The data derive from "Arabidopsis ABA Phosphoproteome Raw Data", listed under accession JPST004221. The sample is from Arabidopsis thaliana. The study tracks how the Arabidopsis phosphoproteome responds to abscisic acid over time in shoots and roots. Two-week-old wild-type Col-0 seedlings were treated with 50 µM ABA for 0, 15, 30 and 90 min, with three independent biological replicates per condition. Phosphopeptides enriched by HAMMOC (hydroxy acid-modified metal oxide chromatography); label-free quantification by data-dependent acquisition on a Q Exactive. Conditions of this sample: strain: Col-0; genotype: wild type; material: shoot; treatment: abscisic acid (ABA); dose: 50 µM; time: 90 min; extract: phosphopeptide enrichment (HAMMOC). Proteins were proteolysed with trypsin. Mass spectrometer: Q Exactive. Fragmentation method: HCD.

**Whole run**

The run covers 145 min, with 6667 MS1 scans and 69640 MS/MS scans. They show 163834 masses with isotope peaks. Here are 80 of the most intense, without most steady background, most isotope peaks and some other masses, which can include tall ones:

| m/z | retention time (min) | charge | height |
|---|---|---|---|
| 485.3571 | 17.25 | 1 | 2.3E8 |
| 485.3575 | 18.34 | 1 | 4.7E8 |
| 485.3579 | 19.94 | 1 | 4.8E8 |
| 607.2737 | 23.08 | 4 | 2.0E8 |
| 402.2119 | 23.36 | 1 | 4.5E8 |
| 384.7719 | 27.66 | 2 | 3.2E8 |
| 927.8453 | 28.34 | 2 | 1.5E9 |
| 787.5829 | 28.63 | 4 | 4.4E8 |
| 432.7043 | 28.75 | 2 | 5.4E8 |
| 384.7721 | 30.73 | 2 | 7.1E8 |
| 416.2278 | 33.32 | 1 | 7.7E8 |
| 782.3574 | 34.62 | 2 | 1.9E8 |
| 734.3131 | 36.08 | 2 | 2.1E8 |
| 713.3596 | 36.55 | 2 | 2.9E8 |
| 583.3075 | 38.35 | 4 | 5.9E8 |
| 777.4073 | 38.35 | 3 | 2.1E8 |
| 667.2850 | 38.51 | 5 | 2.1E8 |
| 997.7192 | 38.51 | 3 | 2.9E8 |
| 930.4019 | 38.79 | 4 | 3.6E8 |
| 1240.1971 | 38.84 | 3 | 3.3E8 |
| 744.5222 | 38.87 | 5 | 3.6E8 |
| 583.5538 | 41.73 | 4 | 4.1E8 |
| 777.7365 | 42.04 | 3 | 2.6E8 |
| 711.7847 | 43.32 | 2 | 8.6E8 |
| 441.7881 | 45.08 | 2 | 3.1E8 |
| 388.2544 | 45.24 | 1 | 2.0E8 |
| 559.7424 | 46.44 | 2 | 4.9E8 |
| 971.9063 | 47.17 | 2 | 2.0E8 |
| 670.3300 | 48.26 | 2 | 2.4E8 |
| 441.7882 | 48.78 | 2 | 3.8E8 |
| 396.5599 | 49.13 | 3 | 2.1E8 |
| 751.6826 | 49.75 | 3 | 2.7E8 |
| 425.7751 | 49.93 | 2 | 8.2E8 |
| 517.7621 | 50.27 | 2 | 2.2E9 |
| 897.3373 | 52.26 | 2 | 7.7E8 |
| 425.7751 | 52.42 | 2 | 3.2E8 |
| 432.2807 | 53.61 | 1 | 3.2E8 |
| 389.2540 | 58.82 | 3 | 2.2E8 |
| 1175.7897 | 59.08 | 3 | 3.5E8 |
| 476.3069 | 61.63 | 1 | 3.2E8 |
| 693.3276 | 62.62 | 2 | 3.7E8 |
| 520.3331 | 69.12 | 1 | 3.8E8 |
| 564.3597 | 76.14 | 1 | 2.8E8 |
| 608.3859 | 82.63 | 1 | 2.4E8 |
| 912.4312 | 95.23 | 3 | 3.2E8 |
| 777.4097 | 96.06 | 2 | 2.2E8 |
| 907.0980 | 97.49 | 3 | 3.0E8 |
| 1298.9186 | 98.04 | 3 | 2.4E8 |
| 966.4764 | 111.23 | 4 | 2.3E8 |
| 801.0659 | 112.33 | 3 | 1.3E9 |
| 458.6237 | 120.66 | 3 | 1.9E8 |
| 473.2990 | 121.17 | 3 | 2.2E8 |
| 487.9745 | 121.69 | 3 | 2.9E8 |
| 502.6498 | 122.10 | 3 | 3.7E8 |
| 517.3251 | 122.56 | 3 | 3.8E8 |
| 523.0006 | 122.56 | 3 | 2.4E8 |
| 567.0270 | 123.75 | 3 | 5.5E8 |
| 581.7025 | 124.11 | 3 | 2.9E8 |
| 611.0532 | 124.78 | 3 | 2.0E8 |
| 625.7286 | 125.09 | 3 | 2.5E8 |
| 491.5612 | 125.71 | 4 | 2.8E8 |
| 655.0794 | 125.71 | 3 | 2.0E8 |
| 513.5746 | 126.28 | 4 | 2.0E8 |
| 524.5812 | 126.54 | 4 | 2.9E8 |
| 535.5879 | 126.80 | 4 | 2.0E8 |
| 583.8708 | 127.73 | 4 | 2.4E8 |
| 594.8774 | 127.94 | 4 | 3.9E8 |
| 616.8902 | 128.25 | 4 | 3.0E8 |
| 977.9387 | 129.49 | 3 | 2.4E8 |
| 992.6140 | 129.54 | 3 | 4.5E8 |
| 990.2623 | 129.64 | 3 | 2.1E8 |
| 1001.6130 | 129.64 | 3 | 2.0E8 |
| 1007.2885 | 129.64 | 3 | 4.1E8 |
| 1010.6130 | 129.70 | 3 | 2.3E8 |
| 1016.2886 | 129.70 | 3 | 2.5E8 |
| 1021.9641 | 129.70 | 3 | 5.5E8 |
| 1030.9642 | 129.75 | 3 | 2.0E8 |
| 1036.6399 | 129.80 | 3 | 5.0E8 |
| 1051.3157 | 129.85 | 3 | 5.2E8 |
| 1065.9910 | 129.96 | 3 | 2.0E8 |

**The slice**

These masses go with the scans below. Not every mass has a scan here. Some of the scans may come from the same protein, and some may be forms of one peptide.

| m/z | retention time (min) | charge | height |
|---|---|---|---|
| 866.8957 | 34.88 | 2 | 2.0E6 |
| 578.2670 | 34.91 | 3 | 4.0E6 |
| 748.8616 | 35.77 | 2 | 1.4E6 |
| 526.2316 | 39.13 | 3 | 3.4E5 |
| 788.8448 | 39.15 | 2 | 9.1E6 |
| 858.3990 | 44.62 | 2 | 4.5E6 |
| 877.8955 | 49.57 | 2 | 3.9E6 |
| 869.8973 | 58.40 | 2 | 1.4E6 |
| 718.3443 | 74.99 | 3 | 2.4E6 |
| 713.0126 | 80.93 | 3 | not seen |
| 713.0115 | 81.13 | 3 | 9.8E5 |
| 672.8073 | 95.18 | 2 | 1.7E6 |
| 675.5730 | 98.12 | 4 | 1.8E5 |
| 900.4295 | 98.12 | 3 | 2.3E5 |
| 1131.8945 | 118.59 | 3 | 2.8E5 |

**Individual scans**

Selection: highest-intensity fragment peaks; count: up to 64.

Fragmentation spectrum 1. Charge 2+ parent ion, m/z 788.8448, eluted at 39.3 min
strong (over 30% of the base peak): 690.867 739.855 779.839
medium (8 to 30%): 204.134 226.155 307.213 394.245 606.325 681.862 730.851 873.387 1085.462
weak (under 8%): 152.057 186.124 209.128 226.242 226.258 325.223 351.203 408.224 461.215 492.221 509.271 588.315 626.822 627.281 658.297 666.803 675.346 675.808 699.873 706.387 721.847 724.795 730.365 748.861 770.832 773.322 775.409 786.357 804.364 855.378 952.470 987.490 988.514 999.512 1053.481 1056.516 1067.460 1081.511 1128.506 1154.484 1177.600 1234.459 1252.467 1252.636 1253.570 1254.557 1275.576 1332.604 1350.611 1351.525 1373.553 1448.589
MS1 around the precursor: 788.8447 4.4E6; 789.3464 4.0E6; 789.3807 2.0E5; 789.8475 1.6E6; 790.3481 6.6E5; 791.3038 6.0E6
Candidate peptides:
#1 KPVS[Phospho]PSQS[Phospho]PTGFGK (confidence 0.99)
Protein: Protein IQ-DOMAIN 21 (IQD21, Q9ASW3)
Peak labels: y2 at 204.134, y3 at 351.203, y4 at 408.224, y5 at 509.271, y6 at 606.325, y7 at 773.322, y10 at 1085.462, y11 at 1252.467, y12 at 1351.525, y13 at 1448.589, y13^2+ at 724.795, b2 at 226.155, b3 at 325.223, b4 at 492.221, b7 at 804.364, b12 at 1373.553, y2-H2O at 186.124, y6-H2O at 588.315, y7-H3PO4 at 675.346, y10-H3PO4 at 987.490, y10-H2O at 1067.460, y11-H3PO4 at 1154.484, y11-H2O at 1234.459, y12-H3PO4^2+ at 627.281, y13-H3PO4 at 1350.611, y13-H3PO4^2+ at 675.808, b2-NH3 at 209.128, b3-H2O at 307.213, b4-H3PO4 at 394.245, b6-H2O at 658.297, b7-H3PO4 at 706.387, b7-H2O at 786.357, b8-H3PO4 at 873.387, b11-H3PO4 at 1128.506, b12-H3PO4 at 1275.576, b13-H3PO4 at 1332.604, b13-H3PO4^2+ at 666.803, prec-H3PO4^2+ at 739.855, prec-H2O^2+ at 779.839

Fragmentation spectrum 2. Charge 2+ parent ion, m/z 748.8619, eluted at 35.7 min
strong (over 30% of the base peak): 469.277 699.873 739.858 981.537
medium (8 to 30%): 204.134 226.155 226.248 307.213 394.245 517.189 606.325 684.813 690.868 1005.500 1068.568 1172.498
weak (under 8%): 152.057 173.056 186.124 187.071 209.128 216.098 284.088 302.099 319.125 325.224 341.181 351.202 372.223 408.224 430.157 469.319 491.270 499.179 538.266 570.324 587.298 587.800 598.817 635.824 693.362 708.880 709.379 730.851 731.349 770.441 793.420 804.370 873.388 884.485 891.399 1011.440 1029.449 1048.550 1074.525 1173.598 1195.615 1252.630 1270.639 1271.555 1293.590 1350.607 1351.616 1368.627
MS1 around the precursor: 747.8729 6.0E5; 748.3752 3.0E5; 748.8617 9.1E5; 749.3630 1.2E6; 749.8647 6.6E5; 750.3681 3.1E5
Relative to scan 1, this peptide measures about 79.97 Da lighter. Recurring here: that scan's b2, b3, b7, y2, y3, y4 and y6. Shifted by that mass: that scan's b12 to 1293.590, y7 to 693.362, y10 to 1005.500, y11 to 1172.498, y12 to 1271.555.
Candidate peptides:
#1 KPVS[Phospho]PSQSPTGFGK (confidence 0.99)
Protein: Protein IQ-DOMAIN 21 (IQD21, Q9ASW3)
Peak labels: y2 at 204.134, y3 at 351.202, y4 at 408.224, y6 at 606.325, y7 at 693.362, y10 at 1005.500, y11 at 1172.498, y12 at 1271.555, y13 at 1368.627, y13^2+ at 684.813, b2 at 226.155, b3 at 325.224, b7 at 804.370, b8 at 891.399, b12 at 1293.590, b13 at 1350.607, y2-H2O at 186.124, y11-H3PO4 at 1074.525, y12-H3PO4 at 1173.598, y12-H3PO4^2+ at 587.298, y13-H3PO4 at 1270.639, y13-H3PO4^2+ at 635.824, b2-NH3 at 209.128, b3-H2O at 307.213, b4-H3PO4 at 394.245, b8-H3PO4 at 793.420, b8-H2O at 873.388, b11-H3PO4 at 1048.550, b12-H3PO4 at 1195.615, b13-H3PO4 at 1252.630, prec-H3PO4^2+ at 699.873, prec-H2O^2+ at 739.858, internal SQ at 216.098, y12-H3PO4^2+ isotope at 587.800, b13 isotope at 1351.616

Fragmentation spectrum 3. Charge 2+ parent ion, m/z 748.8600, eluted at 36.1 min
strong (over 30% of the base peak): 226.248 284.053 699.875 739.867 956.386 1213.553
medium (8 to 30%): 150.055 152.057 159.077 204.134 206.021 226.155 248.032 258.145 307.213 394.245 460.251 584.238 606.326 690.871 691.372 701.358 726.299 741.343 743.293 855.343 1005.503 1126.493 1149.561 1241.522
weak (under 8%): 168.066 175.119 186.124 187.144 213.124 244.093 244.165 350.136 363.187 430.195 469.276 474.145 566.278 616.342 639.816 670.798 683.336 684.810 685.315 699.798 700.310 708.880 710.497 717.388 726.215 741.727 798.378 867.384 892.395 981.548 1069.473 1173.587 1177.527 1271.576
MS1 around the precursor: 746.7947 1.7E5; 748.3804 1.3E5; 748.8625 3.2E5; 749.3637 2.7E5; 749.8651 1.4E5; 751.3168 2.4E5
Same precursor as scan 2 and at about the same time. The peaks in common include that scan's b2, y2, y6, y10, y12 and y13^2+.
Candidate peptides:
#1 KPVS[Phospho]PSQSPTGFGK (confidence 0.90)
Protein: Protein IQ-DOMAIN 21 (IQD21, Q9ASW3)
Peak labels: y2 at 204.134, y6 at 606.326, y10 at 1005.503, y12 at 1271.576, y13^2+ at 684.810, b2 at 226.155, y2-H2O at 186.124, y12-H3PO4 at 1173.587, b3-H2O at 307.213, b4-H3PO4 at 394.245, prec-H3PO4^2+ at 699.875, y13^2+ isotope at 685.315

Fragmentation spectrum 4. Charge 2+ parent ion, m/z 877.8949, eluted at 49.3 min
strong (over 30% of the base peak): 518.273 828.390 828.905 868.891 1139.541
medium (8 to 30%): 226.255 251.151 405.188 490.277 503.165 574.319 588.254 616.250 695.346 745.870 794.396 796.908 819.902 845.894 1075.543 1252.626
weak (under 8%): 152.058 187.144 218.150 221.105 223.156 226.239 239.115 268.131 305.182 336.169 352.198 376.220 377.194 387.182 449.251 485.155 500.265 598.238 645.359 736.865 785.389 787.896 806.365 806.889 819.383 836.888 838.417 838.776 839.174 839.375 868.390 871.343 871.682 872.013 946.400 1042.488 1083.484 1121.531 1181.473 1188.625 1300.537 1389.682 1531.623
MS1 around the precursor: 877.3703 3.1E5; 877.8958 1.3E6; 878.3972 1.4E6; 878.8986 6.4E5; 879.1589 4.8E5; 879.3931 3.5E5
Candidate peptides:
#1 S[Phospho]PTHIPSYM[Oxidation]APTASAK (confidence 0.98)
Protein: Protein IQ-DOMAIN 21 (IQD21, Q9ASW3)
Peak labels: y2 at 218.150, y3 at 305.182, y4 at 376.220, y6 at 574.319, y7 at 645.359, y10 at 1042.488, y11 at 1139.541, y12 at 1252.626, y13 at 1389.682, y13^2+ at 695.346, y14^2+ at 745.870, y15^2+ at 794.396, b4 at 503.165, b5 at 616.250, b10 at 1181.473, y11-CH4SO at 1075.543, y11-H2O at 1121.531, y12-CH4SO at 1188.625, y14-H2O^2+ at 736.865, y15-H2O^2+ at 785.389, b3-H3PO4 at 268.131, b4-H3PO4 at 405.188, b4-H2O at 485.155, b5-H3PO4 at 518.273, b5-H2O at 598.238, b10-H3PO4 at 1083.484, a5 at 588.254, prec-H3PO4^2+ at 828.905, prec-CH4SO^2+ at 845.894, prec-H2O^2+ at 868.891, internal TH-H2O at 221.105, internal HI-CO at 223.156, internal TH at 239.115, internal HI at 251.151, internal PTH at 336.169, internal THI at 352.198, internal PTHI at 449.251

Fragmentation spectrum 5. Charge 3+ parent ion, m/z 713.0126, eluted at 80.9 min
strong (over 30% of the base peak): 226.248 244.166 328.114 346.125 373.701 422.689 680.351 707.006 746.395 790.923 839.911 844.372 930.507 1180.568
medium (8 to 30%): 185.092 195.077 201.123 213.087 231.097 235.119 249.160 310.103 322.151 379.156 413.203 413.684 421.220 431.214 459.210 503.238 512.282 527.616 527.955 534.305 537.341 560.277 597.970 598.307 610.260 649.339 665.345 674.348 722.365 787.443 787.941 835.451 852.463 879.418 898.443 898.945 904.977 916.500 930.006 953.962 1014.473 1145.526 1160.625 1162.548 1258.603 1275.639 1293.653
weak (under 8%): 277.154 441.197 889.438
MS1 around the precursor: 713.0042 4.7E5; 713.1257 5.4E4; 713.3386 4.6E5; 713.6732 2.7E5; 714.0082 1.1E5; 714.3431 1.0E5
Candidate peptides:
#1 ETDIPSHVLMGIPHGAAS[Phospho]PK (confidence 0.99)
Protein: Serine/threonine-protein kinase BSK5 (BSK5, Q9FIL1)
Peak labels: y2 at 244.166, y6 at 610.260, y8 at 844.372, y8^2+ at 422.689, y10 at 1014.473, y11 at 1145.526, y12 at 1258.603, y16^2+ at 839.911, y17^3+ at 597.970, y18^2+ at 953.962, b2 at 231.097, b3 at 346.125, b4 at 459.210, b8 at 879.418, b11 at 1180.568, b12 at 1293.653, y6-H3PO4 at 512.282, y7-H3PO4 at 649.339, y8-H3PO4 at 746.395, y8-H3PO4^2+ at 373.701, y8-H2O^2+ at 413.684, y10-H3PO4 at 916.500, y12-H3PO4 at 1160.625, y16-H3PO4^2+ at 790.923, y18-H3PO4^2+ at 904.977, b2-H2O at 213.087, b3-H2O at 328.114, b4-H2O at 441.197, b8-H2O^2+ at 431.214, b11-H2O at 1162.548, b12-H2O at 1275.639, b18-H3PO4^2+ at 898.443, prec-H3PO4^3+ at 680.351, prec-H2O^3+ at 707.006, internal PS at 185.092, internal PH at 235.119, internal PSH at 322.151, internal DIPS at 413.203, internal PSHV at 421.220, internal PSHVL at 534.305, internal PSHVLM at 665.345, y17^3+ isotope at 598.307, b18-H3PO4^2+ isotope at 898.945

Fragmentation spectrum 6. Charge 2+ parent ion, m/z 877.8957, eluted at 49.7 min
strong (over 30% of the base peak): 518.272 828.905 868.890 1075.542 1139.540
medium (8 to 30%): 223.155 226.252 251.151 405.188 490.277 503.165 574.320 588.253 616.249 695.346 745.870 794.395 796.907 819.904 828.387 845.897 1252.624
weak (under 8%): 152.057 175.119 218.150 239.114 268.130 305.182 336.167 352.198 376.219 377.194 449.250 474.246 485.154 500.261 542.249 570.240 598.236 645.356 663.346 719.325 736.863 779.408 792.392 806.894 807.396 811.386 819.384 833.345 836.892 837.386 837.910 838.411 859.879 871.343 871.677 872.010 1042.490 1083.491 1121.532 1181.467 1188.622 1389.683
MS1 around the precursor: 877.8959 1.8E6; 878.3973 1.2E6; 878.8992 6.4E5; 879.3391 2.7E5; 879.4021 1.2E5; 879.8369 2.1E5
The same precursor as scan 4 and at about the same time. The peaks in common include scan 4's y7, y10, y11, y12, y13, y13^2+, y14^2+ and y15^2+.
Candidate peptides:
#1 S[Phospho]PTHIPSYM[Oxidation]APTASAK (confidence 0.99)
Protein: Protein IQ-DOMAIN 21 (IQD21, Q9ASW3)
Peak labels: y2 at 218.150, y3 at 305.182, y4 at 376.219, y6 at 574.320, y7 at 645.356, y8 at 792.392, y10 at 1042.490, y11 at 1139.540, y12 at 1252.624, y13 at 1389.683, y13^2+ at 695.346, y14^2+ at 745.870, y15^2+ at 794.395, b4 at 503.165, b5 at 616.249, b10 at 1181.467, y11-CH4SO at 1075.542, y11-H2O at 1121.532, y12-CH4SO at 1188.622, y13-CH4SO^2+ at 663.346, y14-H2O^2+ at 736.863, b3-H3PO4 at 268.130, b4-H3PO4 at 405.188, b4-H2O at 485.154, b5-H3PO4 at 518.272, b5-H2O at 598.236, b10-H3PO4 at 1083.491, b10-H3PO4^2+ at 542.249, a5 at 588.253, prec-H3PO4^2+ at 828.905, prec-CH4SO^2+ at 845.897, prec-H2O^2+ at 868.890, internal HI-CO at 223.155, internal TH at 239.114, internal HI at 251.151, internal PTH at 336.167, internal THI at 352.198, internal PTHI at 449.250

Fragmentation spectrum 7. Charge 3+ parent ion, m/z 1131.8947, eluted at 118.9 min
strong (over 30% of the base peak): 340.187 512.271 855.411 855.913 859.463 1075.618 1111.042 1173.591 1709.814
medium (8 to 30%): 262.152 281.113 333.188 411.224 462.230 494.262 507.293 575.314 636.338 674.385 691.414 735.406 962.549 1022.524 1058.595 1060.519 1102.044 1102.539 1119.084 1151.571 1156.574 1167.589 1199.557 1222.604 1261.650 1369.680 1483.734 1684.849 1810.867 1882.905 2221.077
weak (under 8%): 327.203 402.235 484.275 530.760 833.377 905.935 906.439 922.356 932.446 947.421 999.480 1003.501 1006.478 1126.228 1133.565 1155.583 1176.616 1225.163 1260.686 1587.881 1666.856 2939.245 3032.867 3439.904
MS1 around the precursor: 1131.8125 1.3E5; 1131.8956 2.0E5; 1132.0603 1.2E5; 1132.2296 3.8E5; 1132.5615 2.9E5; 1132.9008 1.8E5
Candidate peptides:
#1 [Acetyl]-AKS[Phospho]PVEVNLIPIEATPENFAEYGQVIEASR (confidence 0.99)
Protein: At2g35830/F11F19.26 (At2g35830, Q9SJ67)
Peak labels: y2 at 262.152, y3 at 333.188, y4 at 462.230, y5 at 575.314, y6 at 674.385, y8 at 859.463, y9 at 1022.524, y10 at 1151.571, y11 at 1222.604, y12 at 1369.680, y13 at 1483.734, y15 at 1709.814, y15^2+ at 855.411, y16 at 1810.867, y16^2+ at 905.935, y20 at 2221.077, y20^2+ at 1111.042, y21^2+ at 1167.589, b7 at 833.377, b8 at 947.421, b9 at 1060.519, b9^2+ at 530.760, b10 at 1173.591, b15 at 1684.849, y10-H2O at 1133.565, y17-H2O^2+ at 932.446, y20-H2O^2+ at 1102.044, y20-NH3^2+ at 1102.539, b5-H3PO4 at 507.293, b6-H3PO4 at 636.338, b7-H3PO4 at 735.406, b10-H3PO4 at 1075.618, b10-H2O at 1155.583, b10-NH3 at 1156.574, b15-H2O at 1666.856, prec-NH3^3+ at 1126.228, internal VNL at 327.203, internal PIE at 340.187, internal PIEA at 411.224, internal PIEAT at 512.271, y15^2+ isotope at 855.913, y16^2+ isotope at 906.439

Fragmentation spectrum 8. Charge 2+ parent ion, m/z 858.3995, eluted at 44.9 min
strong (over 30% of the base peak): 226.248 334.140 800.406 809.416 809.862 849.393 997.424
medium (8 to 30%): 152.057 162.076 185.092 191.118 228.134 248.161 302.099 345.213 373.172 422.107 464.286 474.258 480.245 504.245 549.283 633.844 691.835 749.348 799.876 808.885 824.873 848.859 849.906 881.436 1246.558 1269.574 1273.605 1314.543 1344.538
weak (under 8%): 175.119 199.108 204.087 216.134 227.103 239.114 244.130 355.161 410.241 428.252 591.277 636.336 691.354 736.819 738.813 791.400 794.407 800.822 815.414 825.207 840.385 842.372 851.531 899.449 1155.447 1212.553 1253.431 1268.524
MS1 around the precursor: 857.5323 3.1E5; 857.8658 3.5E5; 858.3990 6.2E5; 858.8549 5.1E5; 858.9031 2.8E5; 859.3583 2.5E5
Candidate peptides:
#1 AFDLGSKPEGTST[Phospho]PTK (confidence 0.70)
#2 AFDLGSKPEGTS[Phospho]TPTK (confidence 0.20)
#3 AFDLGSKPEGT[Phospho]STPTK (confidence 0.10)
Protein: Uncharacterized protein At5g02240 (At5g02240, Q94EG6)
Peak labels under the best match: y2 at 248.161, y3 at 345.213, y9 at 997.424, y11 at 1212.553, y12 at 1269.574, y13^2+ at 691.835, y14^2+ at 749.348, b3 at 334.140, b5 at 504.245, b6 at 591.277, y4-H3PO4 at 428.252, y9-H3PO4 at 899.449, b13-H3PO4 at 1273.605, a2 at 191.118, prec-H3PO4^2+ at 809.416, prec-H2O^2+ at 849.393, internal DLGS at 373.172

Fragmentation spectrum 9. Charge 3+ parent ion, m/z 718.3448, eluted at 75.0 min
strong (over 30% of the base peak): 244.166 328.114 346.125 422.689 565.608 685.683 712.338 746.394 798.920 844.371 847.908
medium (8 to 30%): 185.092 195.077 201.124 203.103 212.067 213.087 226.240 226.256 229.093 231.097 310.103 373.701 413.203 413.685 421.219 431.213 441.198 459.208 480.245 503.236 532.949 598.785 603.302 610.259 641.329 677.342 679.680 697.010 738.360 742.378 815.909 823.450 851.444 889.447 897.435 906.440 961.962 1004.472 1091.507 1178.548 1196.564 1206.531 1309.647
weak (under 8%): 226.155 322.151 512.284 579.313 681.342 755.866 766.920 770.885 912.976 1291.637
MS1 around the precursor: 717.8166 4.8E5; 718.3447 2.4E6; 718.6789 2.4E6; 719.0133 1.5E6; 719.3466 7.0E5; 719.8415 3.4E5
Against scan 5, this peptide measures about 16.00 Da heavier. Shared peaks include scan 5's b2, b3, b4, y2, y6, y8 and y8^2+. Shifted by that mass, divided by the ion's charge: scan 5's b11 to 1196.564, b12 to 1309.647, y16^2+ to 847.908, y17^3+ to 603.302, y18^2+ to 961.962.
Candidate peptides:
#1 ETDIPSHVLM[Oxidation]GIPHGAAS[Phospho]PK (confidence 0.90)
Protein: Serine/threonine-protein kinase BSK5 (BSK5, Q9FIL1)
Peak labels: y2 at 244.166, y6 at 610.259, y8 at 844.371, y8^2+ at 422.689, y14^2+ at 755.866, y16^2+ at 847.908, y17^3+ at 603.302, y18^2+ at 961.962, b2 at 231.097, b3 at 346.125, b4 at 459.208, b11 at 1196.564, b11^2+ at 598.785, b12 at 1309.647, y2-H2O at 226.155, y6-H3PO4 at 512.284, y8-H3PO4 at 746.394, y8-H3PO4^2+ at 373.701, y8-H2O^2+ at 413.685, y16-H3PO4^2+ at 798.920, y16-CH4SO^2+ at 815.909, y18-H3PO4^2+ at 912.976, b2-H2O at 213.087, b3-H2O at 328.114, b4-H2O at 441.198, b8-H2O^2+ at 431.213, b11-H2O at 1178.548, b12-H2O at 1291.637, b18-H3PO4^2+ at 906.440, a2 at 203.103, prec-H3PO4^3+ at 685.683, prec-CH4SO^3+ at 697.010, prec-H2O^3+ at 712.338, internal PS at 185.092, internal PSH at 322.151, internal DIPS at 413.203, internal PSHV at 421.219, internal PSHVLM[Oxidation] at 681.342
Probable co-eluting peptide: NNDSDFYVDFAK/2 at m/z 717.81, with b2 at 229.093, y4 at 480.245, y5 at 579.313, y6 at 742.378, y7 at 889.447, y8 at 1004.472, y9 at 1091.507, y10 at 1206.531

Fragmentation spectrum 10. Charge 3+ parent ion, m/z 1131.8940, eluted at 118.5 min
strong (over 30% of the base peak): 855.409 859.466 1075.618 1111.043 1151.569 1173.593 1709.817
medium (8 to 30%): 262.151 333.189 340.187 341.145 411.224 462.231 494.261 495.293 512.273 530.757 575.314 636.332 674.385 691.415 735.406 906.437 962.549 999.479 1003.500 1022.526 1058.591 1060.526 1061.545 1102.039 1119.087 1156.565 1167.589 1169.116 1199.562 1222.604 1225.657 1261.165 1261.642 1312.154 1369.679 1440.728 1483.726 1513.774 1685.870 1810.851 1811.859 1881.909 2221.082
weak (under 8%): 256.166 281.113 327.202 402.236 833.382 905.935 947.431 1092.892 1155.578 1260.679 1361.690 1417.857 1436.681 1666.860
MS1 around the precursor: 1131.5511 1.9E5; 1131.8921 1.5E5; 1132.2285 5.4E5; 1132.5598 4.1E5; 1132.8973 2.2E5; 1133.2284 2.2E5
Same precursor as scan 7 and at about the same time. Recurring here: that scan's y13, y15, y15^2+, y16, y16^2+, y20, y20^2+ and y21^2+.
Candidate peptides:
#1 [Acetyl]-AKS[Phospho]PVEVNLIPIEATPENFAEYGQVIEASR (confidence 0.99)
Protein: At2g35830/F11F19.26 (At2g35830, Q9SJ67)
Peak labels: y2 at 262.151, y3 at 333.189, y4 at 462.231, y5 at 575.314, y6 at 674.385, y8 at 859.466, y9 at 1022.526, y10 at 1151.569, y11 at 1222.604, y12 at 1369.679, y13 at 1483.726, y15 at 1709.817, y15^2+ at 855.409, y16 at 1810.851, y16^2+ at 905.935, y17 at 1881.909, y20 at 2221.082, y20^2+ at 1111.043, y21^2+ at 1167.589, b7 at 833.382, b8 at 947.431, b9^2+ at 530.757, b10 at 1173.593, y20-H2O^2+ at 1102.039, b6-H3PO4 at 636.332, b7-H3PO4 at 735.406, b10-H3PO4 at 1075.618, b10-H2O at 1155.578, b10-NH3 at 1156.565, b15-H2O at 1666.860, internal VNL at 327.202, internal PIE at 340.187, internal PEN at 341.145, internal PIEA at 411.224, internal PIEAT at 512.273, y16^2+ isotope at 906.437, y16 isotope at 1811.859

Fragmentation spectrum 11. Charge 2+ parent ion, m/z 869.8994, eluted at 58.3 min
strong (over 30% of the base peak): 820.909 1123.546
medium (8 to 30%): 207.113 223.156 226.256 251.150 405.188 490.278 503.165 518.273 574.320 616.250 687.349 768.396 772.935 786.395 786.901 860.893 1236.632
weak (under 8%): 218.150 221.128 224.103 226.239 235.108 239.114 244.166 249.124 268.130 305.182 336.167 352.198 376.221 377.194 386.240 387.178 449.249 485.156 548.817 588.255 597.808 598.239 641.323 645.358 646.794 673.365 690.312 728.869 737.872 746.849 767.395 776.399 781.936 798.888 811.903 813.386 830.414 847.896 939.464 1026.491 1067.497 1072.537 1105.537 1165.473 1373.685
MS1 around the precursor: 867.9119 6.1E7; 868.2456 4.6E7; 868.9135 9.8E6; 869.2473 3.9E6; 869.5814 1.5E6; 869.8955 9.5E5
Compared with scan 4, the neutral mass is about 15.99 Da lighter. Recurring here: scan 4's b4, b5, y2, y3, y4, y6 and y7. Moved by the same mass: that scan's b10 to 1165.473, y10 to 1026.491, y11 to 1123.546, y12 to 1236.632, y13 to 1373.685.
Candidate peptides:
#1 S[Phospho]PTHIPSYMAPTASAK (confidence 0.99)
Protein: Protein IQ-DOMAIN 21 (IQD21, Q9ASW3)
Peak labels: y2 at 218.150, y3 at 305.182, y4 at 376.221, y6 at 574.320, y7 at 645.358, y8 at 776.399, y9 at 939.464, y10 at 1026.491, y11 at 1123.546, y12 at 1236.632, y13 at 1373.685, y13^2+ at 687.349, y14^2+ at 737.872, y15^2+ at 786.395, b4 at 503.165, b5 at 616.250, b10 at 1165.473, y11-H2O at 1105.537, y14-H2O^2+ at 728.869, b3-H3PO4 at 268.130, b4-H3PO4 at 405.188, b4-H2O at 485.156, b5-H3PO4 at 518.273, b5-H2O at 598.239, b10-H3PO4 at 1067.497, a5 at 588.255, prec-H3PO4^2+ at 820.909, prec-H2O^2+ at 860.893, internal HI-CO at 223.156, internal TH at 239.114, internal HI at 251.150, internal PTH at 336.167, internal THI at 352.198, internal PTHI at 449.249, y15^2+ isotope at 786.901

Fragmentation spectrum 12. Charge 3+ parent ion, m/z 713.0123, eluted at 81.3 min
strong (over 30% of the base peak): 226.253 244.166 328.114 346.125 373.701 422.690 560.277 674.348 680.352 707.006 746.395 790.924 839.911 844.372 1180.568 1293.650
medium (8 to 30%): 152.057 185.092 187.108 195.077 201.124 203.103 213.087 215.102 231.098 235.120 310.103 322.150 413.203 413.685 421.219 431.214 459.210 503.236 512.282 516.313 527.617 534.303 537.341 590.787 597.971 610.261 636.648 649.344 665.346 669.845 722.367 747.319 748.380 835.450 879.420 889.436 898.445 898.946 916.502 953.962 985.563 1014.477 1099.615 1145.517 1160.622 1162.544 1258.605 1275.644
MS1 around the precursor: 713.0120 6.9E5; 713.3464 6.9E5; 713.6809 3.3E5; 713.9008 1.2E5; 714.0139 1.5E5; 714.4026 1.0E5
The same precursor as scan 5 and at about the same time. Recurring here: that scan's y8, y8^2+, y10, y11, y12, y16^2+, y17^3+ and y18^2+.
Candidate peptides:
#1 ETDIPSHVLMGIPHGAAS[Phospho]PK (confidence 0.99)
Protein: Serine/threonine-protein kinase BSK5 (BSK5, Q9FIL1)
Peak labels: y2 at 244.166, y6 at 610.261, y7 at 747.319, y8 at 844.372, y8^2+ at 422.690, y10 at 1014.477, y11 at 1145.517, y12 at 1258.605, y16^2+ at 839.911, y17^3+ at 597.971, y18^2+ at 953.962, b2 at 231.098, b3 at 346.125, b4 at 459.210, b8 at 879.420, b11 at 1180.568, b11^2+ at 590.787, b12 at 1293.650, y6-H3PO4 at 512.282, y7-H3PO4 at 649.344, y8-H3PO4 at 746.395, y8-H3PO4^2+ at 373.701, y8-H2O^2+ at 413.685, y10-H3PO4 at 916.502, y12-H3PO4 at 1160.622, y16-H3PO4^2+ at 790.924, b2-H2O at 213.087, b3-H2O at 328.114, b8-H2O^2+ at 431.214, b12-H2O at 1275.644, b18-H3PO4^2+ at 898.445, a2 at 203.103, prec-H3PO4^3+ at 680.352, prec-H2O^3+ at 707.006, internal PS at 185.092, internal PH at 235.120, internal PSH at 322.150, internal DIPS at 413.203, internal PSHV at 421.219, internal PSHVL at 534.303, internal PSHVLM at 665.346, b18-H3PO4^2+ isotope at 898.946

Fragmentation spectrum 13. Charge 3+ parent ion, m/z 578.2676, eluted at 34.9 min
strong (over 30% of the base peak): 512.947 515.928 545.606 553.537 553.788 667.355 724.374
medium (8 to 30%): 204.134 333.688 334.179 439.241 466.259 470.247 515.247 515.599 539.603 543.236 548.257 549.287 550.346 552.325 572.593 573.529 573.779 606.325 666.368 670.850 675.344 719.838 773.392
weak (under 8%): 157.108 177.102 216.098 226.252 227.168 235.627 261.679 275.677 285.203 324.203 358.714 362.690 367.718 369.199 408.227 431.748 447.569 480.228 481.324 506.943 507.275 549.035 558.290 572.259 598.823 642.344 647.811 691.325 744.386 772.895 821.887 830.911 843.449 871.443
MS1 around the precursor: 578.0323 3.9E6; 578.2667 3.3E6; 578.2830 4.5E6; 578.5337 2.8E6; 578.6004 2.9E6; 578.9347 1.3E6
Compared with scan 1, this peptide measures about 156.11 Da heavier. The peaks in common include that scan's y2, y4 and y6. Moved by the same mass: that scan's b3 to 481.324 (b4 here).
Candidate peptides:
#1 RKPVS[Phospho]PSQS[Phospho]PTGFGK (confidence 0.98)
Protein: Protein IQ-DOMAIN 21 (IQD21, Q9ASW3)
Peak labels: y2 at 204.134, y4 at 408.227, y6 at 606.325, y10^2+ at 543.236, b2 at 285.203, b4 at 481.324, y3-NH3 at 334.179, y7-H3PO4 at 675.344, b5-H3PO4 at 550.346, b5-H3PO4^2+ at 275.677, b6-H3PO4^2+ at 324.203, b7-H3PO4^2+ at 367.718, b8-H3PO4^2+ at 431.748, b9-H3PO4^2+ at 515.247, prec-H3PO4^3+ at 545.606, prec-H2O^3+ at 572.259, prec-NH3^3+ at 572.593

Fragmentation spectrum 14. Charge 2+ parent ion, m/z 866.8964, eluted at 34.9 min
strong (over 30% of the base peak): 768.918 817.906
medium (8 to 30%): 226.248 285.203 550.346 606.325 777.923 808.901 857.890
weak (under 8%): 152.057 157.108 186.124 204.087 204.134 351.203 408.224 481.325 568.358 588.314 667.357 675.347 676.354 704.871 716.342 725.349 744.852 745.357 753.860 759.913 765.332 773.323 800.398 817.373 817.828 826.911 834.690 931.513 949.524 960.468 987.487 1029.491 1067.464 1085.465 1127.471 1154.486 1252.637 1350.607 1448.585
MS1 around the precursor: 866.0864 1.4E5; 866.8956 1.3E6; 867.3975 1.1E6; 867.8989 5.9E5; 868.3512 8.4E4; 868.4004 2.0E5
Same neutral mass as scan 13, at another charge and at about the same time. Shared peaks include that scan's b2, b4, y2, y4 and y6.
Candidate peptides:
#1 RKPVS[Phospho]PSQS[Phospho]PTGFGK (confidence 0.98)
Protein: Protein IQ-DOMAIN 21 (IQD21, Q9ASW3)
Peak labels: y2 at 204.134, y3 at 351.203, y4 at 408.224, y6 at 606.325, y7 at 773.323, y10 at 1085.465, y13 at 1448.585, b2 at 285.203, b4 at 481.325, b8 at 960.468, b9 at 1127.471, b13^2+ at 765.332, y2-H2O at 186.124, y6-H2O at 588.314, y7-H3PO4 at 675.347, y10-H3PO4 at 987.487, y10-H2O at 1067.464, y11-H3PO4 at 1154.486, y13-H3PO4 at 1350.607, b5-H3PO4 at 550.346, b9-H3PO4 at 1029.491, b13-H3PO4^2+ at 716.342, b14-H3PO4^2+ at 744.852, prec-H3PO4^2+ at 817.906, prec-H2O^2+ at 857.890, b14-H3PO4^2+ isotope at 745.357

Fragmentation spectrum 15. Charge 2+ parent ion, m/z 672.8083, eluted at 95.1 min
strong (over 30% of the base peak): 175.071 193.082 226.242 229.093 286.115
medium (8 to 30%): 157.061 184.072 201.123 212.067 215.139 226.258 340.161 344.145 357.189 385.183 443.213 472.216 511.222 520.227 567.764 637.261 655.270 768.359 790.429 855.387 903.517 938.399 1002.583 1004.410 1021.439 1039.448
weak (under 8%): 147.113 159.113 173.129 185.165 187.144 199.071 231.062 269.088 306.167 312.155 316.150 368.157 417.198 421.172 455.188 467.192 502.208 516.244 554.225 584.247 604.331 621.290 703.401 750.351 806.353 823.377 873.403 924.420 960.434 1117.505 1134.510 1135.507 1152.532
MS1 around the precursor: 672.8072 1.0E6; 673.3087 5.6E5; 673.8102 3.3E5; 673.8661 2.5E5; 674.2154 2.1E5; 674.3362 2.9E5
Candidate peptides:
#1 NNGVSFGFDTLSS (confidence 0.99)
Protein: At2g35830/F11F19.26 (At2g35830, Q9SJ67)
Peak labels: y2 at 193.082, y3 at 306.167, y8 at 873.403, y9 at 960.434, b2 at 229.093, b3 at 286.115, b4 at 385.183, b5 at 472.216, b8 at 823.377, b9 at 938.399, b10 at 1039.448, b11 at 1152.532, y2-H2O at 175.071, y8-H2O at 855.387, b2-NH3 at 212.067, b3-NH3 at 269.088, b4-NH3 at 368.157, b5-NH3 at 455.188, b8-NH3 at 806.353, b10-H2O at 1021.439, b11-NH3 at 1135.507, a4 at 357.189, internal LS-CO at 173.129, internal TL-CO at 187.144, internal LS at 201.123, internal TL at 215.139, internal DTLS at 417.198, internal GFDT at 421.172, internal FGFD at 467.192

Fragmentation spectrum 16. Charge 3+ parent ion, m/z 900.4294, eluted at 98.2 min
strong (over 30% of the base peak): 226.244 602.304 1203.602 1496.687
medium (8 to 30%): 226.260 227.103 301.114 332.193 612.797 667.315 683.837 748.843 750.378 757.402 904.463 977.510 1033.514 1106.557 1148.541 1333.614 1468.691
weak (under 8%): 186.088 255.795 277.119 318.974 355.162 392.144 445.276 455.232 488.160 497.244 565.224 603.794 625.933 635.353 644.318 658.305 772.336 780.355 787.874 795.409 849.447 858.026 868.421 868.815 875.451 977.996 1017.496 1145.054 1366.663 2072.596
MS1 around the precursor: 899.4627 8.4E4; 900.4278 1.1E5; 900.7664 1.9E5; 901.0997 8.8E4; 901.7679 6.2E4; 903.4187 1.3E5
Candidate peptides:
#1 GGRPEFIFEDGQYPEQVDW[Trp->Kynurenin]IGQK (confidence 0.90)
Protein: Uncharacterized protein At5g02240 (At5g02240, Q94EG6)
Peak labels: y3 at 332.193, y4 at 445.276, y5 at 635.353, y6 at 750.378, y7 at 849.447, y8 at 977.510, y9 at 1106.557, y10 at 1203.602, y10^2+ at 602.304, y11 at 1366.663, y11^2+ at 683.837, b5 at 497.244, b6 at 644.318, b7 at 757.402, b8 at 904.463, b9 at 1033.514, b10 at 1148.541, b12 at 1333.614, b12^2+ at 667.315, b13 at 1496.687, b13^2+ at 748.843, b12-H2O^2+ at 658.305, a13 at 1468.691, internal GQ at 186.088, internal PE at 227.103, internal EF at 277.119, internal DGQ at 301.114, internal PEQ at 355.162, internal FED at 392.144

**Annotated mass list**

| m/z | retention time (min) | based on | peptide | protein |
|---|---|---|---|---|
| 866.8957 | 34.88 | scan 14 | RKPVS[Phospho]PSQS[Phospho]PTGFGK | IQD21 |
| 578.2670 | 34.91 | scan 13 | RKPVS[Phospho]PSQS[Phospho]PTGFGK | IQD21 |
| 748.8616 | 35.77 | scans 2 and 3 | KPVS[Phospho]PSQSPTGFGK | IQD21 |
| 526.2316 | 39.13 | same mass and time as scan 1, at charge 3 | KPVS[Phospho]PSQS[Phospho]PTGFGK | IQD21 |
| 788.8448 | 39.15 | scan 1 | KPVS[Phospho]PSQS[Phospho]PTGFGK | IQD21 |
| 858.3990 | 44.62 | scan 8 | AFDLGSKPEGTST[Phospho]PTK (site uncertain) | At5g02240 |
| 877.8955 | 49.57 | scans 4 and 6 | S[Phospho]PTHIPSYM[Oxidation]APTASAK | IQD21 |
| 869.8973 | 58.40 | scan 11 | S[Phospho]PTHIPSYMAPTASAK | IQD21 |
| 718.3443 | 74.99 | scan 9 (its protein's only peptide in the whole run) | ETDIPSHVLM[Oxidation]GIPHGAAS[Phospho]PK | BSK5 (rests on one peptide) |
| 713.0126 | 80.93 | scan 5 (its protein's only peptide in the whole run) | ETDIPSHVLMGIPHGAAS[Phospho]PK | BSK5 (rests on one peptide) |
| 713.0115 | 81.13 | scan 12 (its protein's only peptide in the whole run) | ETDIPSHVLMGIPHGAAS[Phospho]PK | BSK5 (rests on one peptide) |
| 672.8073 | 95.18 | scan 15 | NNGVSFGFDTLSS | At2g35830/F11F19.26 (Q9SJ67) |
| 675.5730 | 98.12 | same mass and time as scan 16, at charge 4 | GGRPEFIFEDGQYPEQVDW[Trp->Kynurenin]IGQK | At5g02240 |
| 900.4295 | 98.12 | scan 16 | GGRPEFIFEDGQYPEQVDW[Trp->Kynurenin]IGQK | At5g02240 |
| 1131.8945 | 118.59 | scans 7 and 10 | [Acetyl]-AKS[Phospho]PVEVNLIPIEATPENFAEYGQVIEASR | At2g35830/F11F19.26 (Q9SJ67) |

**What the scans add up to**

- Scans 1, 2, 3, 4, 6, 11, 13 and 14: 3 peptides of Protein IQ-DOMAIN 21 (IQD21, Q9ASW3). These scans cover residues 373-388 and 450-464 of its 471 residues.
- Scans 7, 10 and 15: 2 peptides of At2g35830/F11F19.26 (At2g35830, Q9SJ67). These scans cover residues 2-31 and 177-189 of its 189 residues.
- Scans 8 and 16: 2 peptides of Uncharacterized protein At5g02240 (At5g02240, Q94EG6). These scans cover residues 92-114 and 225-240 of its 253 residues.